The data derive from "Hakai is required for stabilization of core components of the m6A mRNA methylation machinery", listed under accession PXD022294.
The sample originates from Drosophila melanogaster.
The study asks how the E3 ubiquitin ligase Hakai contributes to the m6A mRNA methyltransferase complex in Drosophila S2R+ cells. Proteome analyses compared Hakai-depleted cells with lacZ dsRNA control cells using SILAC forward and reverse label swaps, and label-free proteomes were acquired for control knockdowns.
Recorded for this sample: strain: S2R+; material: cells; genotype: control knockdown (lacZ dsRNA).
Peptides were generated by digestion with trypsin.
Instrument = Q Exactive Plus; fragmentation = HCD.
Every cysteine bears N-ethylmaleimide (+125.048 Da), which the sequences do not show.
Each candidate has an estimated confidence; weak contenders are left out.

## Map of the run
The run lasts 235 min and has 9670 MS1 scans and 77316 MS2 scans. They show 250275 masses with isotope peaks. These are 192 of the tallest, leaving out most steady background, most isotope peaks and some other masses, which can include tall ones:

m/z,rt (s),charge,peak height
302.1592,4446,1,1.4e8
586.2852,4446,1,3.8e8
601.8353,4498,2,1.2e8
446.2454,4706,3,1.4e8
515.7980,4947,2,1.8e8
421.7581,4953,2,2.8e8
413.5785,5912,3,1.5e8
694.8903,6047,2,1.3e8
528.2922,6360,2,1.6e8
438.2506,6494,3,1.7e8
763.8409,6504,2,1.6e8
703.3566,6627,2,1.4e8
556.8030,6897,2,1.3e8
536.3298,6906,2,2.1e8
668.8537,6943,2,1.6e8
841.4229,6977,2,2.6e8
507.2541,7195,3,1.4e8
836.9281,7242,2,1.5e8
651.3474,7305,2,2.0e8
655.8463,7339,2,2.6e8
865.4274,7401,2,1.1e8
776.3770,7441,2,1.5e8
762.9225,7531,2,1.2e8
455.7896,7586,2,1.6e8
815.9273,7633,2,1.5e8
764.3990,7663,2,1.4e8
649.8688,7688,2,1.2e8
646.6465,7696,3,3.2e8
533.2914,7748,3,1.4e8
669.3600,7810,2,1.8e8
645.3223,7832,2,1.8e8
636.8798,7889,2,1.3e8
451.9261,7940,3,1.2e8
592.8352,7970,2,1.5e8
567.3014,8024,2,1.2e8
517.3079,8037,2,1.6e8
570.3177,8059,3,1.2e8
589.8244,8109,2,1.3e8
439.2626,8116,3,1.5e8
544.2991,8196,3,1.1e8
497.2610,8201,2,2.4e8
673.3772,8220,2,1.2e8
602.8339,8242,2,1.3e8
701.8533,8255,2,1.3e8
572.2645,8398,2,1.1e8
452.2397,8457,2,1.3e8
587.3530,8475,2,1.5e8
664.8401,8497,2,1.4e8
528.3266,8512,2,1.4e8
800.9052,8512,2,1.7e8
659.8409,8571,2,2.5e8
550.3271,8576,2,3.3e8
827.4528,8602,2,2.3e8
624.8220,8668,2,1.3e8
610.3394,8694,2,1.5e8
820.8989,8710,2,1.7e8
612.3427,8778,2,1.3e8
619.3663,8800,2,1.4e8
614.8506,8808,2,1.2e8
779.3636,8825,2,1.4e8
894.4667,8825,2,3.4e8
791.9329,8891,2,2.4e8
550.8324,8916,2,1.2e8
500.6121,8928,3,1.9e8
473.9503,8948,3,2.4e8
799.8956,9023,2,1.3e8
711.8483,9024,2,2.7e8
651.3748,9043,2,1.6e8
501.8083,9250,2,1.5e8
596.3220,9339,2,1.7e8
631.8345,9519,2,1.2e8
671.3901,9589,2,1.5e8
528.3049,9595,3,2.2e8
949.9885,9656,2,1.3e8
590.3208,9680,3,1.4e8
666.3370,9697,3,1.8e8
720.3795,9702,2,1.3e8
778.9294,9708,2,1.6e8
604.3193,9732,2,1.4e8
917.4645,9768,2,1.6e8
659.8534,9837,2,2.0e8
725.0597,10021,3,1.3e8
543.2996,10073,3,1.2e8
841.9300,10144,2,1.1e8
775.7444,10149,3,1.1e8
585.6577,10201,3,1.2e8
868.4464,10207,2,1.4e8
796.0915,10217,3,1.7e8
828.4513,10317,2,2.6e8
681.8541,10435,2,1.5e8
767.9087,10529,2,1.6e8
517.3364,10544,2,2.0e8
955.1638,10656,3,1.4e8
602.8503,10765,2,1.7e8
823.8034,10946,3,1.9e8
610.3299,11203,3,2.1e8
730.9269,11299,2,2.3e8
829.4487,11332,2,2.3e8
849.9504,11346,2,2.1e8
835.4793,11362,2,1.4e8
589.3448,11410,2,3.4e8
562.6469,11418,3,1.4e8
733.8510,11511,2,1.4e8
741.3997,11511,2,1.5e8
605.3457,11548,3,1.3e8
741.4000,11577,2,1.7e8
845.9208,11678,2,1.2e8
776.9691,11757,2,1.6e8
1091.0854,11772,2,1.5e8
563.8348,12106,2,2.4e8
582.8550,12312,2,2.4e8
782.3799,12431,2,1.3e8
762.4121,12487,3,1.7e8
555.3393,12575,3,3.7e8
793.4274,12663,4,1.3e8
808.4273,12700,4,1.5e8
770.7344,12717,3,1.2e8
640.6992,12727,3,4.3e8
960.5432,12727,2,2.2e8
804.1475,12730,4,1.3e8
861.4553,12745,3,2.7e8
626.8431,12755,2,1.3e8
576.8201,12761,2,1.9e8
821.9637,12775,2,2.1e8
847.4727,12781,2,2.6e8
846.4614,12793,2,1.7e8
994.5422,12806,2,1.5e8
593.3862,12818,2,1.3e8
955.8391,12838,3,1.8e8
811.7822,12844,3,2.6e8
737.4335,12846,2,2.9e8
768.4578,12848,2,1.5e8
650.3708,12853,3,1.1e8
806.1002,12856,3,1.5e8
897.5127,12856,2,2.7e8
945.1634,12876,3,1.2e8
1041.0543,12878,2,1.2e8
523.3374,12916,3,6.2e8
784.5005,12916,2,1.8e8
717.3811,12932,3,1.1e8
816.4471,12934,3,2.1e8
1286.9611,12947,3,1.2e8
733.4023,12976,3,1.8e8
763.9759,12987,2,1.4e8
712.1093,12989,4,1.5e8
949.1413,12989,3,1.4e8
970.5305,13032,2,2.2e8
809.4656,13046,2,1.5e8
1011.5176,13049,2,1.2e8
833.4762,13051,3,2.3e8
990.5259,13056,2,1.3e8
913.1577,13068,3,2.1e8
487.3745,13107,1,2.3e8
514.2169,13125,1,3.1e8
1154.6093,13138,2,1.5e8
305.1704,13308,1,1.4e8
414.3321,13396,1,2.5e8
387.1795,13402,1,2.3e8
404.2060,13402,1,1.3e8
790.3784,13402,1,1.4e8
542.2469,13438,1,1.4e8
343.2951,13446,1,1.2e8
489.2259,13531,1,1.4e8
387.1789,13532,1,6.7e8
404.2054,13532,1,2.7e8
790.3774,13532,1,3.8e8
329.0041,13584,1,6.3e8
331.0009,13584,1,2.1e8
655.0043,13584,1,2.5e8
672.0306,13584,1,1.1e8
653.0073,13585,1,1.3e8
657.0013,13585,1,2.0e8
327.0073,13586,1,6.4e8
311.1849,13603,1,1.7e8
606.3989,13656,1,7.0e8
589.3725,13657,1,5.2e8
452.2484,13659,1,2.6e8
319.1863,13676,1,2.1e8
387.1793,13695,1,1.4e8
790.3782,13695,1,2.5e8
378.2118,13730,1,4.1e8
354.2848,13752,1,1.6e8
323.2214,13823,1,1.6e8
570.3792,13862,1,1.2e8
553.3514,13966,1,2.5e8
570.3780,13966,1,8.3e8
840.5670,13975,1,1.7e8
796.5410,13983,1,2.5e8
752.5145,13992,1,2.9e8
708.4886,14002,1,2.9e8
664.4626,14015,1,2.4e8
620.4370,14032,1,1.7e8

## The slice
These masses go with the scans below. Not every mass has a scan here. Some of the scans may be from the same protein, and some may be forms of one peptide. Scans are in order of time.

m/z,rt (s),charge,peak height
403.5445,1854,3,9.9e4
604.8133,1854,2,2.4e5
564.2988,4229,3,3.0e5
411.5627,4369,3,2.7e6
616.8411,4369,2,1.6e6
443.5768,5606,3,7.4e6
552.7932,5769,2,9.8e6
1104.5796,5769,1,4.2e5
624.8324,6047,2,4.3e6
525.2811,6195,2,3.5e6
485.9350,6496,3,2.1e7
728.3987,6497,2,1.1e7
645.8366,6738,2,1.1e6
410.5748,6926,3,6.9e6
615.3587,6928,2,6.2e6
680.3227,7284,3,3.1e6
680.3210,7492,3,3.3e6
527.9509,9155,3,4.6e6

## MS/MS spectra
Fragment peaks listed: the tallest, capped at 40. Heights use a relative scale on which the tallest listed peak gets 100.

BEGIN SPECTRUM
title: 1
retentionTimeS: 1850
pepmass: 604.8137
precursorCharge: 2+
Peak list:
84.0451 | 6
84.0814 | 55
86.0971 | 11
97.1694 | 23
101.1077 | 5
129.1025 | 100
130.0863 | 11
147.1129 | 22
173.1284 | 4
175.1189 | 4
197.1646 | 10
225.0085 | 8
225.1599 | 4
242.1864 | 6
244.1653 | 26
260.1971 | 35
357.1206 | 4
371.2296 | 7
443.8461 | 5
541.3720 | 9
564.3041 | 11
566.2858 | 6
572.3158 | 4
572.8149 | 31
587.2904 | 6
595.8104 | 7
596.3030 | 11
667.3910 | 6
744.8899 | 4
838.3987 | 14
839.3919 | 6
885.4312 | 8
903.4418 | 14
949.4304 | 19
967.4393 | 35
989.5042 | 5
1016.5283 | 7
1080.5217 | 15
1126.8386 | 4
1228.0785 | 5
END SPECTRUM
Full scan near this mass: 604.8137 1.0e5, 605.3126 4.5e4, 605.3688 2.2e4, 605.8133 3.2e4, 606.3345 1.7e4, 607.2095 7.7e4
Rank 1: KIETSM[+15.9949]QDLK [0.95]
Source protein: DNA repair protein RAD50 (rad50, Q9W252)
Assigned peaks: 147.1129 is y1, 260.1971 is y2, 838.3987 is y7, 967.4393 is y8, 1080.5217 is y9, 242.1864 is b2, 371.2296 is b3, 949.4304 is b8, 129.1025 is y1-H2O, 130.0863 is y1-NH3, 903.4418 is y8-CH4SO, 1016.5283 is y9-CH4SO, 225.1599 is b2-NH3, 885.4312 is b8-CH4SO, 101.1077 is a1, 572.8149 is parent-CH4SO 2+, 595.8104 is parent-H2O 2+, 596.3030 is parent-NH3 2+, 84.0451 is imm E-H2O, 84.0814 is imm K-NH3, 86.0971 is imm L/I

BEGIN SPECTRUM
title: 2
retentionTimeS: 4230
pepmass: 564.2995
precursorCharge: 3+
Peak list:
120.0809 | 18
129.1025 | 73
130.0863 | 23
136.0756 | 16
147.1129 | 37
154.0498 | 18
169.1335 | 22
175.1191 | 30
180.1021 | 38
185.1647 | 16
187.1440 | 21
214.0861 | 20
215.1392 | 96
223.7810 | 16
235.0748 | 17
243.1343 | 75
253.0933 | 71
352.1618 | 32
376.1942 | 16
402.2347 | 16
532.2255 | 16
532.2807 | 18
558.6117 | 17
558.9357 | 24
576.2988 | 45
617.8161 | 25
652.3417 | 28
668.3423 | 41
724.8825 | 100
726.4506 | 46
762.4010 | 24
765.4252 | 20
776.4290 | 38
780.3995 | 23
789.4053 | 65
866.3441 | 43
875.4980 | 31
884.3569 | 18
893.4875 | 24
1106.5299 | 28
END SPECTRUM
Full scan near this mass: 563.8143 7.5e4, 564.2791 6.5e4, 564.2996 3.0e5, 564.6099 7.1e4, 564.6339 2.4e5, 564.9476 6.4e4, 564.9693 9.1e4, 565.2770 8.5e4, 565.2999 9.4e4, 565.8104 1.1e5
Rank 1: IELTKSEQSVTAQEK [0.99]
Source protein: DNA repair protein RAD50 (rad50, Q9W252)
Assigned peaks: 147.1129 is y1, 576.2988 is y5, 762.4010 is y7, 1106.5299 is y10, 617.8161 is y11 2+, 668.3423 is y12 2+, 724.8825 is y13 2+, 789.4053 is y14 2+, 243.1343 is b2, 129.1025 is y1-H2O, 130.0863 is y1-NH3, 780.3995 is y14-H2O 2+, 215.1392 is a2

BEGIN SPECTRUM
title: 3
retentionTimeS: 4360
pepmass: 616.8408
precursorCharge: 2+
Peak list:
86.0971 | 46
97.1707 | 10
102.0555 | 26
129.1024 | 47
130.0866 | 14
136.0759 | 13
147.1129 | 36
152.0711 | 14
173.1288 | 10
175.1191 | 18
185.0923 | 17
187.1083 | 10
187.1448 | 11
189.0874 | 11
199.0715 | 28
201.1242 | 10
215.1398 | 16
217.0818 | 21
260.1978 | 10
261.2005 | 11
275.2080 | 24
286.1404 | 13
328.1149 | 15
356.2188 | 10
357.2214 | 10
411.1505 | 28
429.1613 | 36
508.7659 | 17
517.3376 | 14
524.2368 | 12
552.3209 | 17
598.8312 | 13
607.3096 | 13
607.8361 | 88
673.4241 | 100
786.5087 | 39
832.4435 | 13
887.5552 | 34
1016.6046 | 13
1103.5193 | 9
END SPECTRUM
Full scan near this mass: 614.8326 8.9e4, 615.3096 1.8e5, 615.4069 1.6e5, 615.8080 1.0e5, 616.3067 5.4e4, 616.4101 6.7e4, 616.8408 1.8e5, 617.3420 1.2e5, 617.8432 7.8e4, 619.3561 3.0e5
Rank 1: ESETLGVEIKK [0.99]
Source protein: DNA repair protein RAD50 (rad50, Q9W252)
Assigned peaks: 147.1129 is y1, 275.2080 is y2, 517.3376 is y4, 673.4241 is y6, 786.5087 is y7, 887.5552 is y8, 1016.6046 is y9, 552.3209 is y10 2+, 217.0818 is b2, 129.1024 is y1-H2O, 130.0866 is y1-NH3, 199.0715 is b2-H2O, 328.1149 is b3-H2O, 429.1613 is b4-H2O, 102.0555 is a1, 189.0874 is a2, 607.8361 is parent-H2O 2+, 187.1448 is internal-TL-CO, 215.1398 is internal-TL, 286.1404 is internal-GVE, 86.0971 is imm L/I

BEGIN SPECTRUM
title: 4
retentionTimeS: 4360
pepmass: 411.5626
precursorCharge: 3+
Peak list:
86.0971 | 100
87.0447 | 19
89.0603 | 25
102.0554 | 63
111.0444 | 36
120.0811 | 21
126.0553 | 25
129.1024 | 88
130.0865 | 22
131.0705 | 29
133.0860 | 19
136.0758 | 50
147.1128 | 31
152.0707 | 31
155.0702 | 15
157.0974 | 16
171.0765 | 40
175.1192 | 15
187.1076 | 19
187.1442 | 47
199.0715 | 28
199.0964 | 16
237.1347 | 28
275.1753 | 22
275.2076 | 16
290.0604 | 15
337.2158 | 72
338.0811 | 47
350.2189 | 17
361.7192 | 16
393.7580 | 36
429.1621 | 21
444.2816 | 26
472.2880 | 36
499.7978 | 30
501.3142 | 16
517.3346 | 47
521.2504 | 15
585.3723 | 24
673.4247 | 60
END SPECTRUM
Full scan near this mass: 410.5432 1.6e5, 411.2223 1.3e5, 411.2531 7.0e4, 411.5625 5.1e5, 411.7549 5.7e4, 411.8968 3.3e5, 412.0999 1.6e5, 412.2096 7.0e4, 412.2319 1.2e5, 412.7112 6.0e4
The same neutral mass as scan 3, at another charge and at about the same time. Shared peaks include scan 3's y1, y2, y4 and y6.
Rank 1: ESETLGVEIKK [0.99]
Source protein: DNA repair protein RAD50 (rad50, Q9W252)
Assigned peaks: 147.1128 is y1, 275.2076 is y2, 517.3346 is y4, 673.4247 is y6, 337.2158 is y6 2+, 393.7580 is y7 2+, 444.2816 is y8 2+, 129.1024 is y1-H2O, 130.0865 is y1-NH3, 499.7978 is y9-H2O 2+, 199.0715 is b2-H2O, 429.1621 is b4-H2O, 102.0554 is a1, 157.0974 is internal-GV, 86.0971 is imm L/I

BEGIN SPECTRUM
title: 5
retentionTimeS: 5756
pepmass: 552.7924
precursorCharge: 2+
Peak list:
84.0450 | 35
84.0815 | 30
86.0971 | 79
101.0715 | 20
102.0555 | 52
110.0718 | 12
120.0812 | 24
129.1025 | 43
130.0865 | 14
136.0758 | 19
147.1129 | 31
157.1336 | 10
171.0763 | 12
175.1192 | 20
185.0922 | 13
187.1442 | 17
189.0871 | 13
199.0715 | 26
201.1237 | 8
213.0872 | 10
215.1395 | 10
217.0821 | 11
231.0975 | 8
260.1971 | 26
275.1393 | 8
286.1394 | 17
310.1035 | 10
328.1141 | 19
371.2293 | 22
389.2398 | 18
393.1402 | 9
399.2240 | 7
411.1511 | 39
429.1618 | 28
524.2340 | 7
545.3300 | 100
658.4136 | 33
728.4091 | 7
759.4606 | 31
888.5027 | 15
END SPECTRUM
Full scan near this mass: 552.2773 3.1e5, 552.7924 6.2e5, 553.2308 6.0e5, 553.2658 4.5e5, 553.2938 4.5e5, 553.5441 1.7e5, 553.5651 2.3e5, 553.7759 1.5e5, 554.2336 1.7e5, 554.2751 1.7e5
Relative to scan 4, the neutral mass is about 128.10 Da lighter. Recurring here: scan 4's y1. Shifted by that mass: that scan's y4 to 389.2398 (y3 here), y6 to 545.3300 (y5 here).
Rank 1: ESETLGVEIK [0.99]
Source protein: DNA repair protein RAD50 (rad50, Q9W252)
Assigned peaks: 147.1129 is y1, 260.1971 is y2, 389.2398 is y3, 545.3300 is y5, 658.4136 is y6, 759.4606 is y7, 888.5027 is y8, 217.0821 is b2, 129.1025 is y1-H2O, 130.0865 is y1-NH3, 371.2293 is y3-H2O, 199.0715 is b2-H2O, 328.1141 is b3-H2O, 429.1618 is b4-H2O, 102.0555 is a1, 189.0871 is a2, 187.1442 is internal-TL-CO, 213.0872 is internal-ET-H2O, 215.1395 is internal-TL, 231.0975 is internal-ET, 286.1394 is internal-GVE, 399.2240 is internal-LGVE, 84.0450 is imm E-H2O, 84.0815 is imm K-NH3, 86.0971 is imm L/I

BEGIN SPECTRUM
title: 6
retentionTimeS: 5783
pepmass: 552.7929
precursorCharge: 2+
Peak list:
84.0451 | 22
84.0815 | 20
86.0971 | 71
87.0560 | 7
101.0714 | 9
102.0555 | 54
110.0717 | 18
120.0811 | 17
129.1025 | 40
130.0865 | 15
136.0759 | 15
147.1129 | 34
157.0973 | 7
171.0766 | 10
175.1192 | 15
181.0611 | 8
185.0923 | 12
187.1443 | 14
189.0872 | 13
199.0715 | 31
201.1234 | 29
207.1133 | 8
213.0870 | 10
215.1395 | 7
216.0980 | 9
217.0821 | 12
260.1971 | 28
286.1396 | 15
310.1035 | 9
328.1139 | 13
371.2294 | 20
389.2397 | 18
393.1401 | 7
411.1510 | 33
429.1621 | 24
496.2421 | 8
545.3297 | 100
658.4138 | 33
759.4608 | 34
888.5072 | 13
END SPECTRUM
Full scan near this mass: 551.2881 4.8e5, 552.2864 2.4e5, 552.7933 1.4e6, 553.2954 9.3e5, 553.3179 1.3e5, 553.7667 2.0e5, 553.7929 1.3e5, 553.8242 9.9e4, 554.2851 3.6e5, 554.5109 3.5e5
The same precursor as scan 5 and at about the same time. Shared peaks include scan 5's b2, y1, y2, y3, y5, y6, y7 and y8.
Rank 1: ESETLGVEIK [0.99]
Source protein: DNA repair protein RAD50 (rad50, Q9W252)
Assigned peaks: 147.1129 is y1, 260.1971 is y2, 389.2397 is y3, 545.3297 is y5, 658.4138 is y6, 759.4608 is y7, 888.5072 is y8, 217.0821 is b2, 129.1025 is y1-H2O, 130.0865 is y1-NH3, 371.2294 is y3-H2O, 199.0715 is b2-H2O, 328.1139 is b3-H2O, 429.1621 is b4-H2O, 102.0555 is a1, 189.0872 is a2, 157.0973 is internal-GV, 187.1443 is internal-TL-CO, 215.1395 is internal-TL, 286.1396 is internal-GVE, 84.0451 is imm E-H2O, 84.0815 is imm K-NH3, 86.0971 is imm L/I

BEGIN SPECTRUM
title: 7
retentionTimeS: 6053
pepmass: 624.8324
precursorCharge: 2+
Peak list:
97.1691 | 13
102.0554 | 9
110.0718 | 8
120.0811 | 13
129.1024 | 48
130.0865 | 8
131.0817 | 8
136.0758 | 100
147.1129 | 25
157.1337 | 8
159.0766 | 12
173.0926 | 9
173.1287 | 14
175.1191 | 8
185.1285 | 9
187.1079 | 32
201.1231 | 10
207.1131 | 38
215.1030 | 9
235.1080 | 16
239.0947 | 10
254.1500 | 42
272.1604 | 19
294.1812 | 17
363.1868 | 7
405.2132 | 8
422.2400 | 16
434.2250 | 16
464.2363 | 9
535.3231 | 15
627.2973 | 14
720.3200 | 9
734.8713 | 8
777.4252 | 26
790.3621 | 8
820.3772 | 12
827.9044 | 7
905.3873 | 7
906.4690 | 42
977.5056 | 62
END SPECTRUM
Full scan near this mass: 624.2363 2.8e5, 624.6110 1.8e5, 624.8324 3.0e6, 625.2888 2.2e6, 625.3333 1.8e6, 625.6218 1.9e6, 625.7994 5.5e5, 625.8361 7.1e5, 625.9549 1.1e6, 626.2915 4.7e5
Rank 1: ASIAENQIQFK [0.99]
Source protein: DNA repair protein RAD50 (rad50, Q9W252)
Assigned peaks: 147.1129 is y1, 294.1812 is y2, 422.2400 is y3, 535.3231 is y4, 777.4252 is y6, 906.4690 is y7, 977.5056 is y8, 159.0766 is b2, 272.1604 is b3, 129.1024 is y1-H2O, 130.0865 is y1-NH3, 405.2132 is y3-NH3, 254.1500 is b3-H2O, 131.0817 is a2, 157.1337 is internal-IA-CO, 173.1287 is internal-SI-CO, 185.1285 is internal-IA, 201.1231 is internal-SI, 102.0554 is imm E, 120.0811 is imm F
Probable second peptide in the scan: YASLKENYDYYTSEK, charge 3, m/z 625.29; its peaks: 235.1080 is b2, 363.1868 is y3, 464.2363 is y4, 627.2973 is y5, 790.3621 is y6, 905.3873 is y7

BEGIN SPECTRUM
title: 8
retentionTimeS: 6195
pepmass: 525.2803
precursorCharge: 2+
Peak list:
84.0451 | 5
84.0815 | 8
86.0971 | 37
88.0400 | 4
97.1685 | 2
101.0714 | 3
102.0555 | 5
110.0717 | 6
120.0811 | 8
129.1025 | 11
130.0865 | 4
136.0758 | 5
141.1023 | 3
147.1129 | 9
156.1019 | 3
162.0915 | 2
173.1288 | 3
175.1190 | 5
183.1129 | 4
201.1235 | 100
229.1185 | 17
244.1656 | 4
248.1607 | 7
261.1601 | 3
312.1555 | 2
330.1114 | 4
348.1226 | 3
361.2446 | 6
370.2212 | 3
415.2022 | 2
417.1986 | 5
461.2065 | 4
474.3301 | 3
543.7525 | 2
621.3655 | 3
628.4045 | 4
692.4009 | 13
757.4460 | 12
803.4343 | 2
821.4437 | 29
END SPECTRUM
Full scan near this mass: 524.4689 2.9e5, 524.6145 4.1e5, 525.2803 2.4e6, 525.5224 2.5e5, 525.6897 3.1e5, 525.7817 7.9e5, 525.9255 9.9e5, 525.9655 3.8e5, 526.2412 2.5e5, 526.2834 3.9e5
Rank 1: DIEAM[+15.9949]IITK [0.99]
Source protein: DNA repair protein RAD50 (rad50, Q9W252)
Assigned peaks: 147.1129 is y1, 248.1607 is y2, 361.2446 is y3, 474.3301 is y4, 621.3655 is y5, 692.4009 is y6, 821.4437 is y7, 229.1185 is b2, 129.1025 is y1-H2O, 130.0865 is y1-NH3, 628.4045 is y6-CH4SO, 757.4460 is y7-CH4SO, 803.4343 is y7-H2O, 88.0400 is a1, 201.1235 is a2, 330.1114 is internal-EAM[+15.9949]-H2O, 348.1226 is internal-EAM[+15.9949], 461.2065 is internal-IEAM[+15.9949], 84.0451 is imm E-H2O, 84.0815 is imm K-NH3, 86.0971 is imm L/I, 102.0555 is imm E

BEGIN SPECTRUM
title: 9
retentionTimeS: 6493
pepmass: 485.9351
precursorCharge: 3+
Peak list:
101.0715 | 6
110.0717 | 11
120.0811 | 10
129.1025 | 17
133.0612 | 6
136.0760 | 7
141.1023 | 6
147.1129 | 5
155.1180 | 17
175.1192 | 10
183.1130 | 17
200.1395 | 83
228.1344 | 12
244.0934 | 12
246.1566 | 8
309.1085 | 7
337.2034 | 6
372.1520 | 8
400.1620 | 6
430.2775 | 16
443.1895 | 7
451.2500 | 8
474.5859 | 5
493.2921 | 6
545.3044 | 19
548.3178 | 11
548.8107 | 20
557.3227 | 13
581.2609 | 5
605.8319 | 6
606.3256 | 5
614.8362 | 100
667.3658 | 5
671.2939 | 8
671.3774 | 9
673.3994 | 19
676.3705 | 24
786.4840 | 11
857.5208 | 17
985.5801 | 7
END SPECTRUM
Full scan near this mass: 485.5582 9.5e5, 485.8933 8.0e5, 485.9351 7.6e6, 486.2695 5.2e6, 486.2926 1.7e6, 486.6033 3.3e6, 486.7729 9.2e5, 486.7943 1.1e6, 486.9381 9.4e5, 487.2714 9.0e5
Rank 1: NIDQQAIKDAIAR [0.99]
Source protein: DNA repair protein RAD50 (rad50, Q9W252)
Assigned peaks: 175.1192 is y1, 246.1566 is y2, 430.2775 is y4, 545.3044 is y5, 673.3994 is y6, 337.2034 is y6 2+, 786.4840 is y7, 857.5208 is y8, 985.5801 is y9, 493.2921 is y9 2+, 557.3227 is y10 2+, 614.8362 is y11 2+, 671.3774 is y12 2+, 228.1344 is b2, 548.3178 is y10-H2O 2+, 548.8107 is y10-NH3 2+, 606.3256 is y11-NH3 2+, 200.1395 is a2, 244.0934 is internal-DQ, 372.1520 is internal-DQQ, 443.1895 is internal-DQQA, 101.0715 is imm Q

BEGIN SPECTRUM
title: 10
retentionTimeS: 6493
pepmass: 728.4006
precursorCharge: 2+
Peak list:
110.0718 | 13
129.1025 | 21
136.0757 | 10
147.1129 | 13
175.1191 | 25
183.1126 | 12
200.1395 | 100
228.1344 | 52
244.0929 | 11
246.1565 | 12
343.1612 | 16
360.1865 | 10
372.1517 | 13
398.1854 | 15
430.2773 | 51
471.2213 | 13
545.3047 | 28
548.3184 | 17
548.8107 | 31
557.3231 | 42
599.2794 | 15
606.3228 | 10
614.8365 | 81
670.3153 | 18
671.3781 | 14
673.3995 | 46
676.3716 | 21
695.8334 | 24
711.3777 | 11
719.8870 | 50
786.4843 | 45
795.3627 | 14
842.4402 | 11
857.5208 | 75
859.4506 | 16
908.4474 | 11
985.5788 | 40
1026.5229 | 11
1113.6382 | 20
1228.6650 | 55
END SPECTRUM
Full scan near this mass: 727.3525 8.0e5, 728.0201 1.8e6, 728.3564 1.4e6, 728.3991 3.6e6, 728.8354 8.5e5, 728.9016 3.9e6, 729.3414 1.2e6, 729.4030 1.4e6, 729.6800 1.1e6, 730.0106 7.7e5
The same neutral mass as scan 9, at another charge and at about the same time. The peaks in common include scan 9's y5, y6, y7, y8, y9, y10 2+, y11 2+ and y12 2+.
Rank 1: NIDQQAIKDAIAR [0.99]
Source protein: DNA repair protein RAD50 (rad50, Q9W252)
Assigned peaks: 175.1191 is y1, 246.1565 is y2, 430.2773 is y4, 545.3047 is y5, 673.3995 is y6, 786.4843 is y7, 857.5208 is y8, 985.5788 is y9, 1113.6382 is y10, 557.3231 is y10 2+, 1228.6650 is y11, 614.8365 is y11 2+, 671.3781 is y12 2+, 228.1344 is b2, 343.1612 is b3, 471.2213 is b4, 599.2794 is b5, 670.3153 is b6, 1026.5229 is b9, 548.3184 is y10-H2O 2+, 548.8107 is y10-NH3 2+, 606.3228 is y11-NH3 2+, 200.1395 is a2, 719.8870 is parent-NH3 2+, 244.0929 is internal-DQ, 372.1517 is internal-DQQ

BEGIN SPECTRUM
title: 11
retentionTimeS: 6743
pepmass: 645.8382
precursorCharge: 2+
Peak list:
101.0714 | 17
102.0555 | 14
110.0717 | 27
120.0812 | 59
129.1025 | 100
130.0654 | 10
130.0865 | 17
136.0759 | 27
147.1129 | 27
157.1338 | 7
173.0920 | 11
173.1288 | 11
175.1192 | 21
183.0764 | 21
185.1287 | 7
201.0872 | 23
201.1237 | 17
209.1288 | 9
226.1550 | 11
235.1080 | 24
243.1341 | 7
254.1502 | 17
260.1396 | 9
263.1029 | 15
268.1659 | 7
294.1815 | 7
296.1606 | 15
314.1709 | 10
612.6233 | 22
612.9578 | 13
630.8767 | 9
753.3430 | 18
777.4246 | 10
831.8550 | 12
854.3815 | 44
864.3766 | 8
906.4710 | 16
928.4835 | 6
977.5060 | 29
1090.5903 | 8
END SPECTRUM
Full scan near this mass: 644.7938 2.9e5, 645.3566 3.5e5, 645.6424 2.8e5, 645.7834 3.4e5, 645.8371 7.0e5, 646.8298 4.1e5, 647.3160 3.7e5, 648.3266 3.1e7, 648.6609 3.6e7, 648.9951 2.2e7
Relative to scan 7, this peptide measures about 42.01 Da heavier. The peaks in common include scan 7's y1, y2, y6, y7 and y8. Shifted by that mass: scan 7's b2 to 201.0872, b3 to 314.1709.
Rank 1: [+42.0106]-ASIAENQIQFK [0.80]
Source protein: DNA repair protein RAD50 (rad50, Q9W252), if the peptide is right
Assigned peaks: 147.1129 is y1, 294.1815 is y2, 777.4246 is y6, 906.4710 is y7, 977.5060 is y8, 1090.5903 is y9, 201.0872 is b2, 314.1709 is b3, 129.1025 is y1-H2O, 130.0865 is y1-NH3, 183.0764 is b2-H2O, 296.1606 is b3-H2O, 173.0920 is a2, 101.0714 is imm Q, 102.0555 is imm E, 120.0812 is imm F

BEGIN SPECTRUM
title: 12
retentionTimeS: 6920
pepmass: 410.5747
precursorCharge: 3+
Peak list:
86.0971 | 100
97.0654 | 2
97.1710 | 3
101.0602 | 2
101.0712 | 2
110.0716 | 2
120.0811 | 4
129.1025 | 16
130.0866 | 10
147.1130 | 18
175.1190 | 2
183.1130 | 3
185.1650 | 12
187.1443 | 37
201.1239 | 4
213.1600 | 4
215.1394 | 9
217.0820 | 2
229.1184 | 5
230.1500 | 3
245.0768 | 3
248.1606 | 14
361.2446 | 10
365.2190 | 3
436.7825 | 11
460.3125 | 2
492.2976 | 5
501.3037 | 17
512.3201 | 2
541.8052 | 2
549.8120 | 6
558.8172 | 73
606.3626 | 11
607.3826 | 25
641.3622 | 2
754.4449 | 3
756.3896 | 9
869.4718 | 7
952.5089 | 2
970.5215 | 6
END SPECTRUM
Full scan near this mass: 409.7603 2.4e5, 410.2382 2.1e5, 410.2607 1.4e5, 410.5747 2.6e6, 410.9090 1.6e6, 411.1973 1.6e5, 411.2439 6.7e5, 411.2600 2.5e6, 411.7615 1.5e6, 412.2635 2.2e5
Rank 1: IDELRIELTK [0.99]
Source protein: DNA repair protein RAD50 (rad50, Q9W252)
Assigned peaks: 147.1130 is y1, 248.1606 is y2, 361.2446 is y3, 436.7825 is y7 2+, 501.3037 is y8 2+, 558.8172 is y9 2+, 229.1184 is b2, 869.4718 is b7, 129.1025 is y1-H2O, 130.0866 is y1-NH3, 230.1500 is y2-H2O, 492.2976 is y8-H2O 2+, 549.8120 is y9-H2O 2+, 201.1239 is a2, 187.1443 is internal-LT-CO, 215.1394 is internal-LT, 217.0820 is internal-DE-CO, 245.0768 is internal-DE, 512.3201 is internal-ELRI, 86.0971 is imm L/I

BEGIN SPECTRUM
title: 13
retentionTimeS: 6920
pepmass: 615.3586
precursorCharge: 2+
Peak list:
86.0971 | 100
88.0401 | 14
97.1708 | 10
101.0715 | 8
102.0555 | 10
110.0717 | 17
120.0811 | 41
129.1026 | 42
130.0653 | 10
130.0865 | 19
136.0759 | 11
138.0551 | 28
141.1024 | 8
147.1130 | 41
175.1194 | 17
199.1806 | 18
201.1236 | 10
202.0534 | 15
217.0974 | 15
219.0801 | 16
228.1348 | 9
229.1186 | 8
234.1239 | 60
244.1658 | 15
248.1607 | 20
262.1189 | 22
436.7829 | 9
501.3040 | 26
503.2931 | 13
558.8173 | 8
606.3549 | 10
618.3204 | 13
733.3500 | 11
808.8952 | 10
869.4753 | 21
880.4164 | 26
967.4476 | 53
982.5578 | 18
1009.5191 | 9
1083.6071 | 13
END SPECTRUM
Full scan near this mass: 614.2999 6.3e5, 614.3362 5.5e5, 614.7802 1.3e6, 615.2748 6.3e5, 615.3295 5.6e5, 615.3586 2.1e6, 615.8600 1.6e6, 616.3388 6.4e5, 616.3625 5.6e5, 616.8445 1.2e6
Same neutral mass as scan 12, at another charge and at about the same time. The peaks in common include scan 12's b2, b7, y1, y2, y7 2+, y8 2+ and y9 2+.
Rank 1: IDELRIELTK [0.99]
Source protein: DNA repair protein RAD50 (rad50, Q9W252)
Assigned peaks: 147.1130 is y1, 248.1607 is y2, 436.7829 is y7 2+, 501.3040 is y8 2+, 558.8173 is y9 2+, 229.1186 is b2, 869.4753 is b7, 982.5578 is b8, 1083.6071 is b9, 129.1026 is y1-H2O, 130.0865 is y1-NH3, 201.1236 is a2, 606.3549 is parent-H2O 2+, 86.0971 is imm L/I, 88.0401 is imm D, 102.0555 is imm E

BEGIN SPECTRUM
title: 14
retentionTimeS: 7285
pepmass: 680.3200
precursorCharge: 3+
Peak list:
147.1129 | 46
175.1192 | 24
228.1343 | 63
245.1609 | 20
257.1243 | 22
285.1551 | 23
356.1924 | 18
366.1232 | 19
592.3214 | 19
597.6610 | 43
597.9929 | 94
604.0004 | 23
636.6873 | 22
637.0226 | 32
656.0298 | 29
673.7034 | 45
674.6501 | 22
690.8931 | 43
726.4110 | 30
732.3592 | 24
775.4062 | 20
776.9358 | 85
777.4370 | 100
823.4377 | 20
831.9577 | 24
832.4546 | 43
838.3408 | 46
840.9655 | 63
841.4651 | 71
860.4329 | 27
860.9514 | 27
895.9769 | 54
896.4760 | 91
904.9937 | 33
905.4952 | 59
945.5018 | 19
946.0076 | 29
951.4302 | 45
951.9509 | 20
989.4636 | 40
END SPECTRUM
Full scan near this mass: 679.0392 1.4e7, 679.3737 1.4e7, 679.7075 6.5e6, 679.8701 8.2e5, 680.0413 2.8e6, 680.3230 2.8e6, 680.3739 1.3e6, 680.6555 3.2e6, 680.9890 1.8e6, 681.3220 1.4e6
Rank 1: HCEITEIVEQNEKADR [0.90]
Source protein: DNA repair protein RAD50 (rad50, Q9W252)
Assigned peaks: 175.1192 is y1, 732.3592 is y6, 860.4329 is y7, 989.4636 is y8, 366.1232 is b2, 838.3408 is b6, 951.4302 is b7, 674.6501 is parent-NH3 3+

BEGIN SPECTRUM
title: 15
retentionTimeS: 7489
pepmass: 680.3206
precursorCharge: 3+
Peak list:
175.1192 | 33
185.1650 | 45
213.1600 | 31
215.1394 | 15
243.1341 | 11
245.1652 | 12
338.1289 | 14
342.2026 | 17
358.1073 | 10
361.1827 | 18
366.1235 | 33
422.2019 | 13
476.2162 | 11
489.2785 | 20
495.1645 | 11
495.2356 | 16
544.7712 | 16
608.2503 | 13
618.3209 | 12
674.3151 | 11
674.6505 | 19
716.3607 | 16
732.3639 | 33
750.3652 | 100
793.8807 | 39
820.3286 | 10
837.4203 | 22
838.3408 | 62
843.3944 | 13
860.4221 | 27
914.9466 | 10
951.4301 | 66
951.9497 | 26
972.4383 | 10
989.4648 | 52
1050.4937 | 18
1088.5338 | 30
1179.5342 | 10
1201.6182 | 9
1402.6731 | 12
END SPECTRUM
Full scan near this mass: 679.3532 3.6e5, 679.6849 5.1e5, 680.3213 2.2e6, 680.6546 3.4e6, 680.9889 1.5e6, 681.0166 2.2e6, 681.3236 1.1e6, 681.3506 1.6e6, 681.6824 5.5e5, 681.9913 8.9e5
The same precursor as scan 14, but 3 min later. The peaks in common include that scan's b2, b6, b7, y1, y6, y7 and y8.
Rank 1: HCEITEIVEQNEKADR [0.99]
Source protein: DNA repair protein RAD50 (rad50, Q9W252)
Assigned peaks: 175.1192 is y1, 361.1827 is y3, 489.2785 is y4, 618.3209 is y5, 732.3639 is y6, 860.4221 is y7, 989.4648 is y8, 495.2356 is y8 2+, 1088.5338 is y9, 544.7712 is y9 2+, 1201.6182 is y10, 716.3607 is y12 2+, 837.4203 is y14 2+, 366.1235 is b2, 495.1645 is b3, 608.2503 is b4, 838.3408 is b6, 951.4301 is b7, 476.2162 is b7 2+, 1050.4937 is b8, 1179.5342 is b9, 843.3944 is y7-NH3, 422.2019 is y7-NH3 2+, 972.4383 is y8-NH3, 820.3286 is b6-H2O, 338.1289 is a2, 674.3151 is parent-H2O 3+, 674.6505 is parent-NH3 3+, 185.1650 is internal-IV-CO, 213.1600 is internal-IV, 215.1394 is internal-IT, 243.1341 is internal-EI, 342.2026 is internal-EIV, 358.1073 is internal-CE

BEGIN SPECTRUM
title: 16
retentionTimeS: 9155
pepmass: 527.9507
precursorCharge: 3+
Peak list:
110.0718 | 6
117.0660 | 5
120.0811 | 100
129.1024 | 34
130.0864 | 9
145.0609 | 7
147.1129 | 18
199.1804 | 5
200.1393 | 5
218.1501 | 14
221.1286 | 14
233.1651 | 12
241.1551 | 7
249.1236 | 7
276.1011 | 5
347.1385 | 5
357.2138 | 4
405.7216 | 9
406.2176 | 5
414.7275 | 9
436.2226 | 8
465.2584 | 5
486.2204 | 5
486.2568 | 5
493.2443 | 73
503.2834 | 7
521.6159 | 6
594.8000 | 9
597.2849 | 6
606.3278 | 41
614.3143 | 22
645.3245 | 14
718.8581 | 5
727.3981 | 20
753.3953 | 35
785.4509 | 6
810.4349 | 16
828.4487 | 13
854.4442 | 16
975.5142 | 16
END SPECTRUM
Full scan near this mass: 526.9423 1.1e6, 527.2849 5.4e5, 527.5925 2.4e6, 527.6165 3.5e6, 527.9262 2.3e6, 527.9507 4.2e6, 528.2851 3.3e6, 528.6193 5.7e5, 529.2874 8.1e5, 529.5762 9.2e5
Rank 1: KLDEQLTFLGSMAK with an M+1 precursor [0.99]
Source protein: DNA repair protein RAD50 (rad50, Q9W252)
Assigned peaks: 147.1129 is y1, 218.1501 is y2, 436.2226 is y4, 493.2443 is y5, 606.3278 is y6, 753.3953 is y7, 854.4442 is y8, 357.2138 is b3, 486.2568 is b4, 614.3143 is b5, 727.3981 is b6, 828.4487 is b7, 414.7275 is b7 2+, 975.5142 is b8, 129.1024 is y1-H2O, 130.0864 is y1-NH3, 200.1393 is y2-H2O, 597.2849 is b5-NH3, 810.4349 is b7-H2O, 405.7216 is b7-H2O 2+, 406.2176 is b7-NH3 2+, 521.6159 is parent-H2O 3+, 117.0660 is internal-GS-CO, 145.0609 is internal-GS, 221.1286 is internal-TF-CO, 249.1236 is internal-TF, 276.1011 is internal-GSM, 347.1385 is internal-GSMA, 486.2204 is internal-LDEQ, 120.0811 is imm F

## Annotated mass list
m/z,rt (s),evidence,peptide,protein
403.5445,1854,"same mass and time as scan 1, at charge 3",KIETSM[+15.9949]QDLK,rad50
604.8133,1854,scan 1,KIETSM[+15.9949]QDLK,rad50
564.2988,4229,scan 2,IELTKSEQSVTAQEK,rad50
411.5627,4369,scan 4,ESETLGVEIKK,rad50
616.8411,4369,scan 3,ESETLGVEIKK,rad50
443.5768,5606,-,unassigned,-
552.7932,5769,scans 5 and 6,ESETLGVEIK,rad50
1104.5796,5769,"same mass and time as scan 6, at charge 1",ESETLGVEIK,rad50
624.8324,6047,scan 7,ASIAENQIQFK,rad50
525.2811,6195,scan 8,DIEAM[+15.9949]IITK,rad50
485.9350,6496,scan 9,NIDQQAIKDAIAR,rad50
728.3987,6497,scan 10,NIDQQAIKDAIAR,rad50
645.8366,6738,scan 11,[+42.0106]-ASIAENQIQFK (uncertain),"rad50, if the peptide is right"
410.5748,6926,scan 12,IDELRIELTK,rad50
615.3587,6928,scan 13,IDELRIELTK,rad50
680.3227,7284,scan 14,HCEITEIVEQNEKADR,rad50
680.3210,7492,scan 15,HCEITEIVEQNEKADR,rad50
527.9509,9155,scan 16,KLDEQLTFLGSMAK with an M+1 precursor,rad50

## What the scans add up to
- Scans 1, 2, 3, 4, 5, 6, 7, 8, 9, 10, 12, 13, 14, 15 and 16: 10 peptides of DNA repair protein RAD50 (rad50, Q9W252). These scans cover residues 406-430, 436-455, 463-482, 501-513 and 516-540 of its 1318 residues. Scan 11 may belong here too.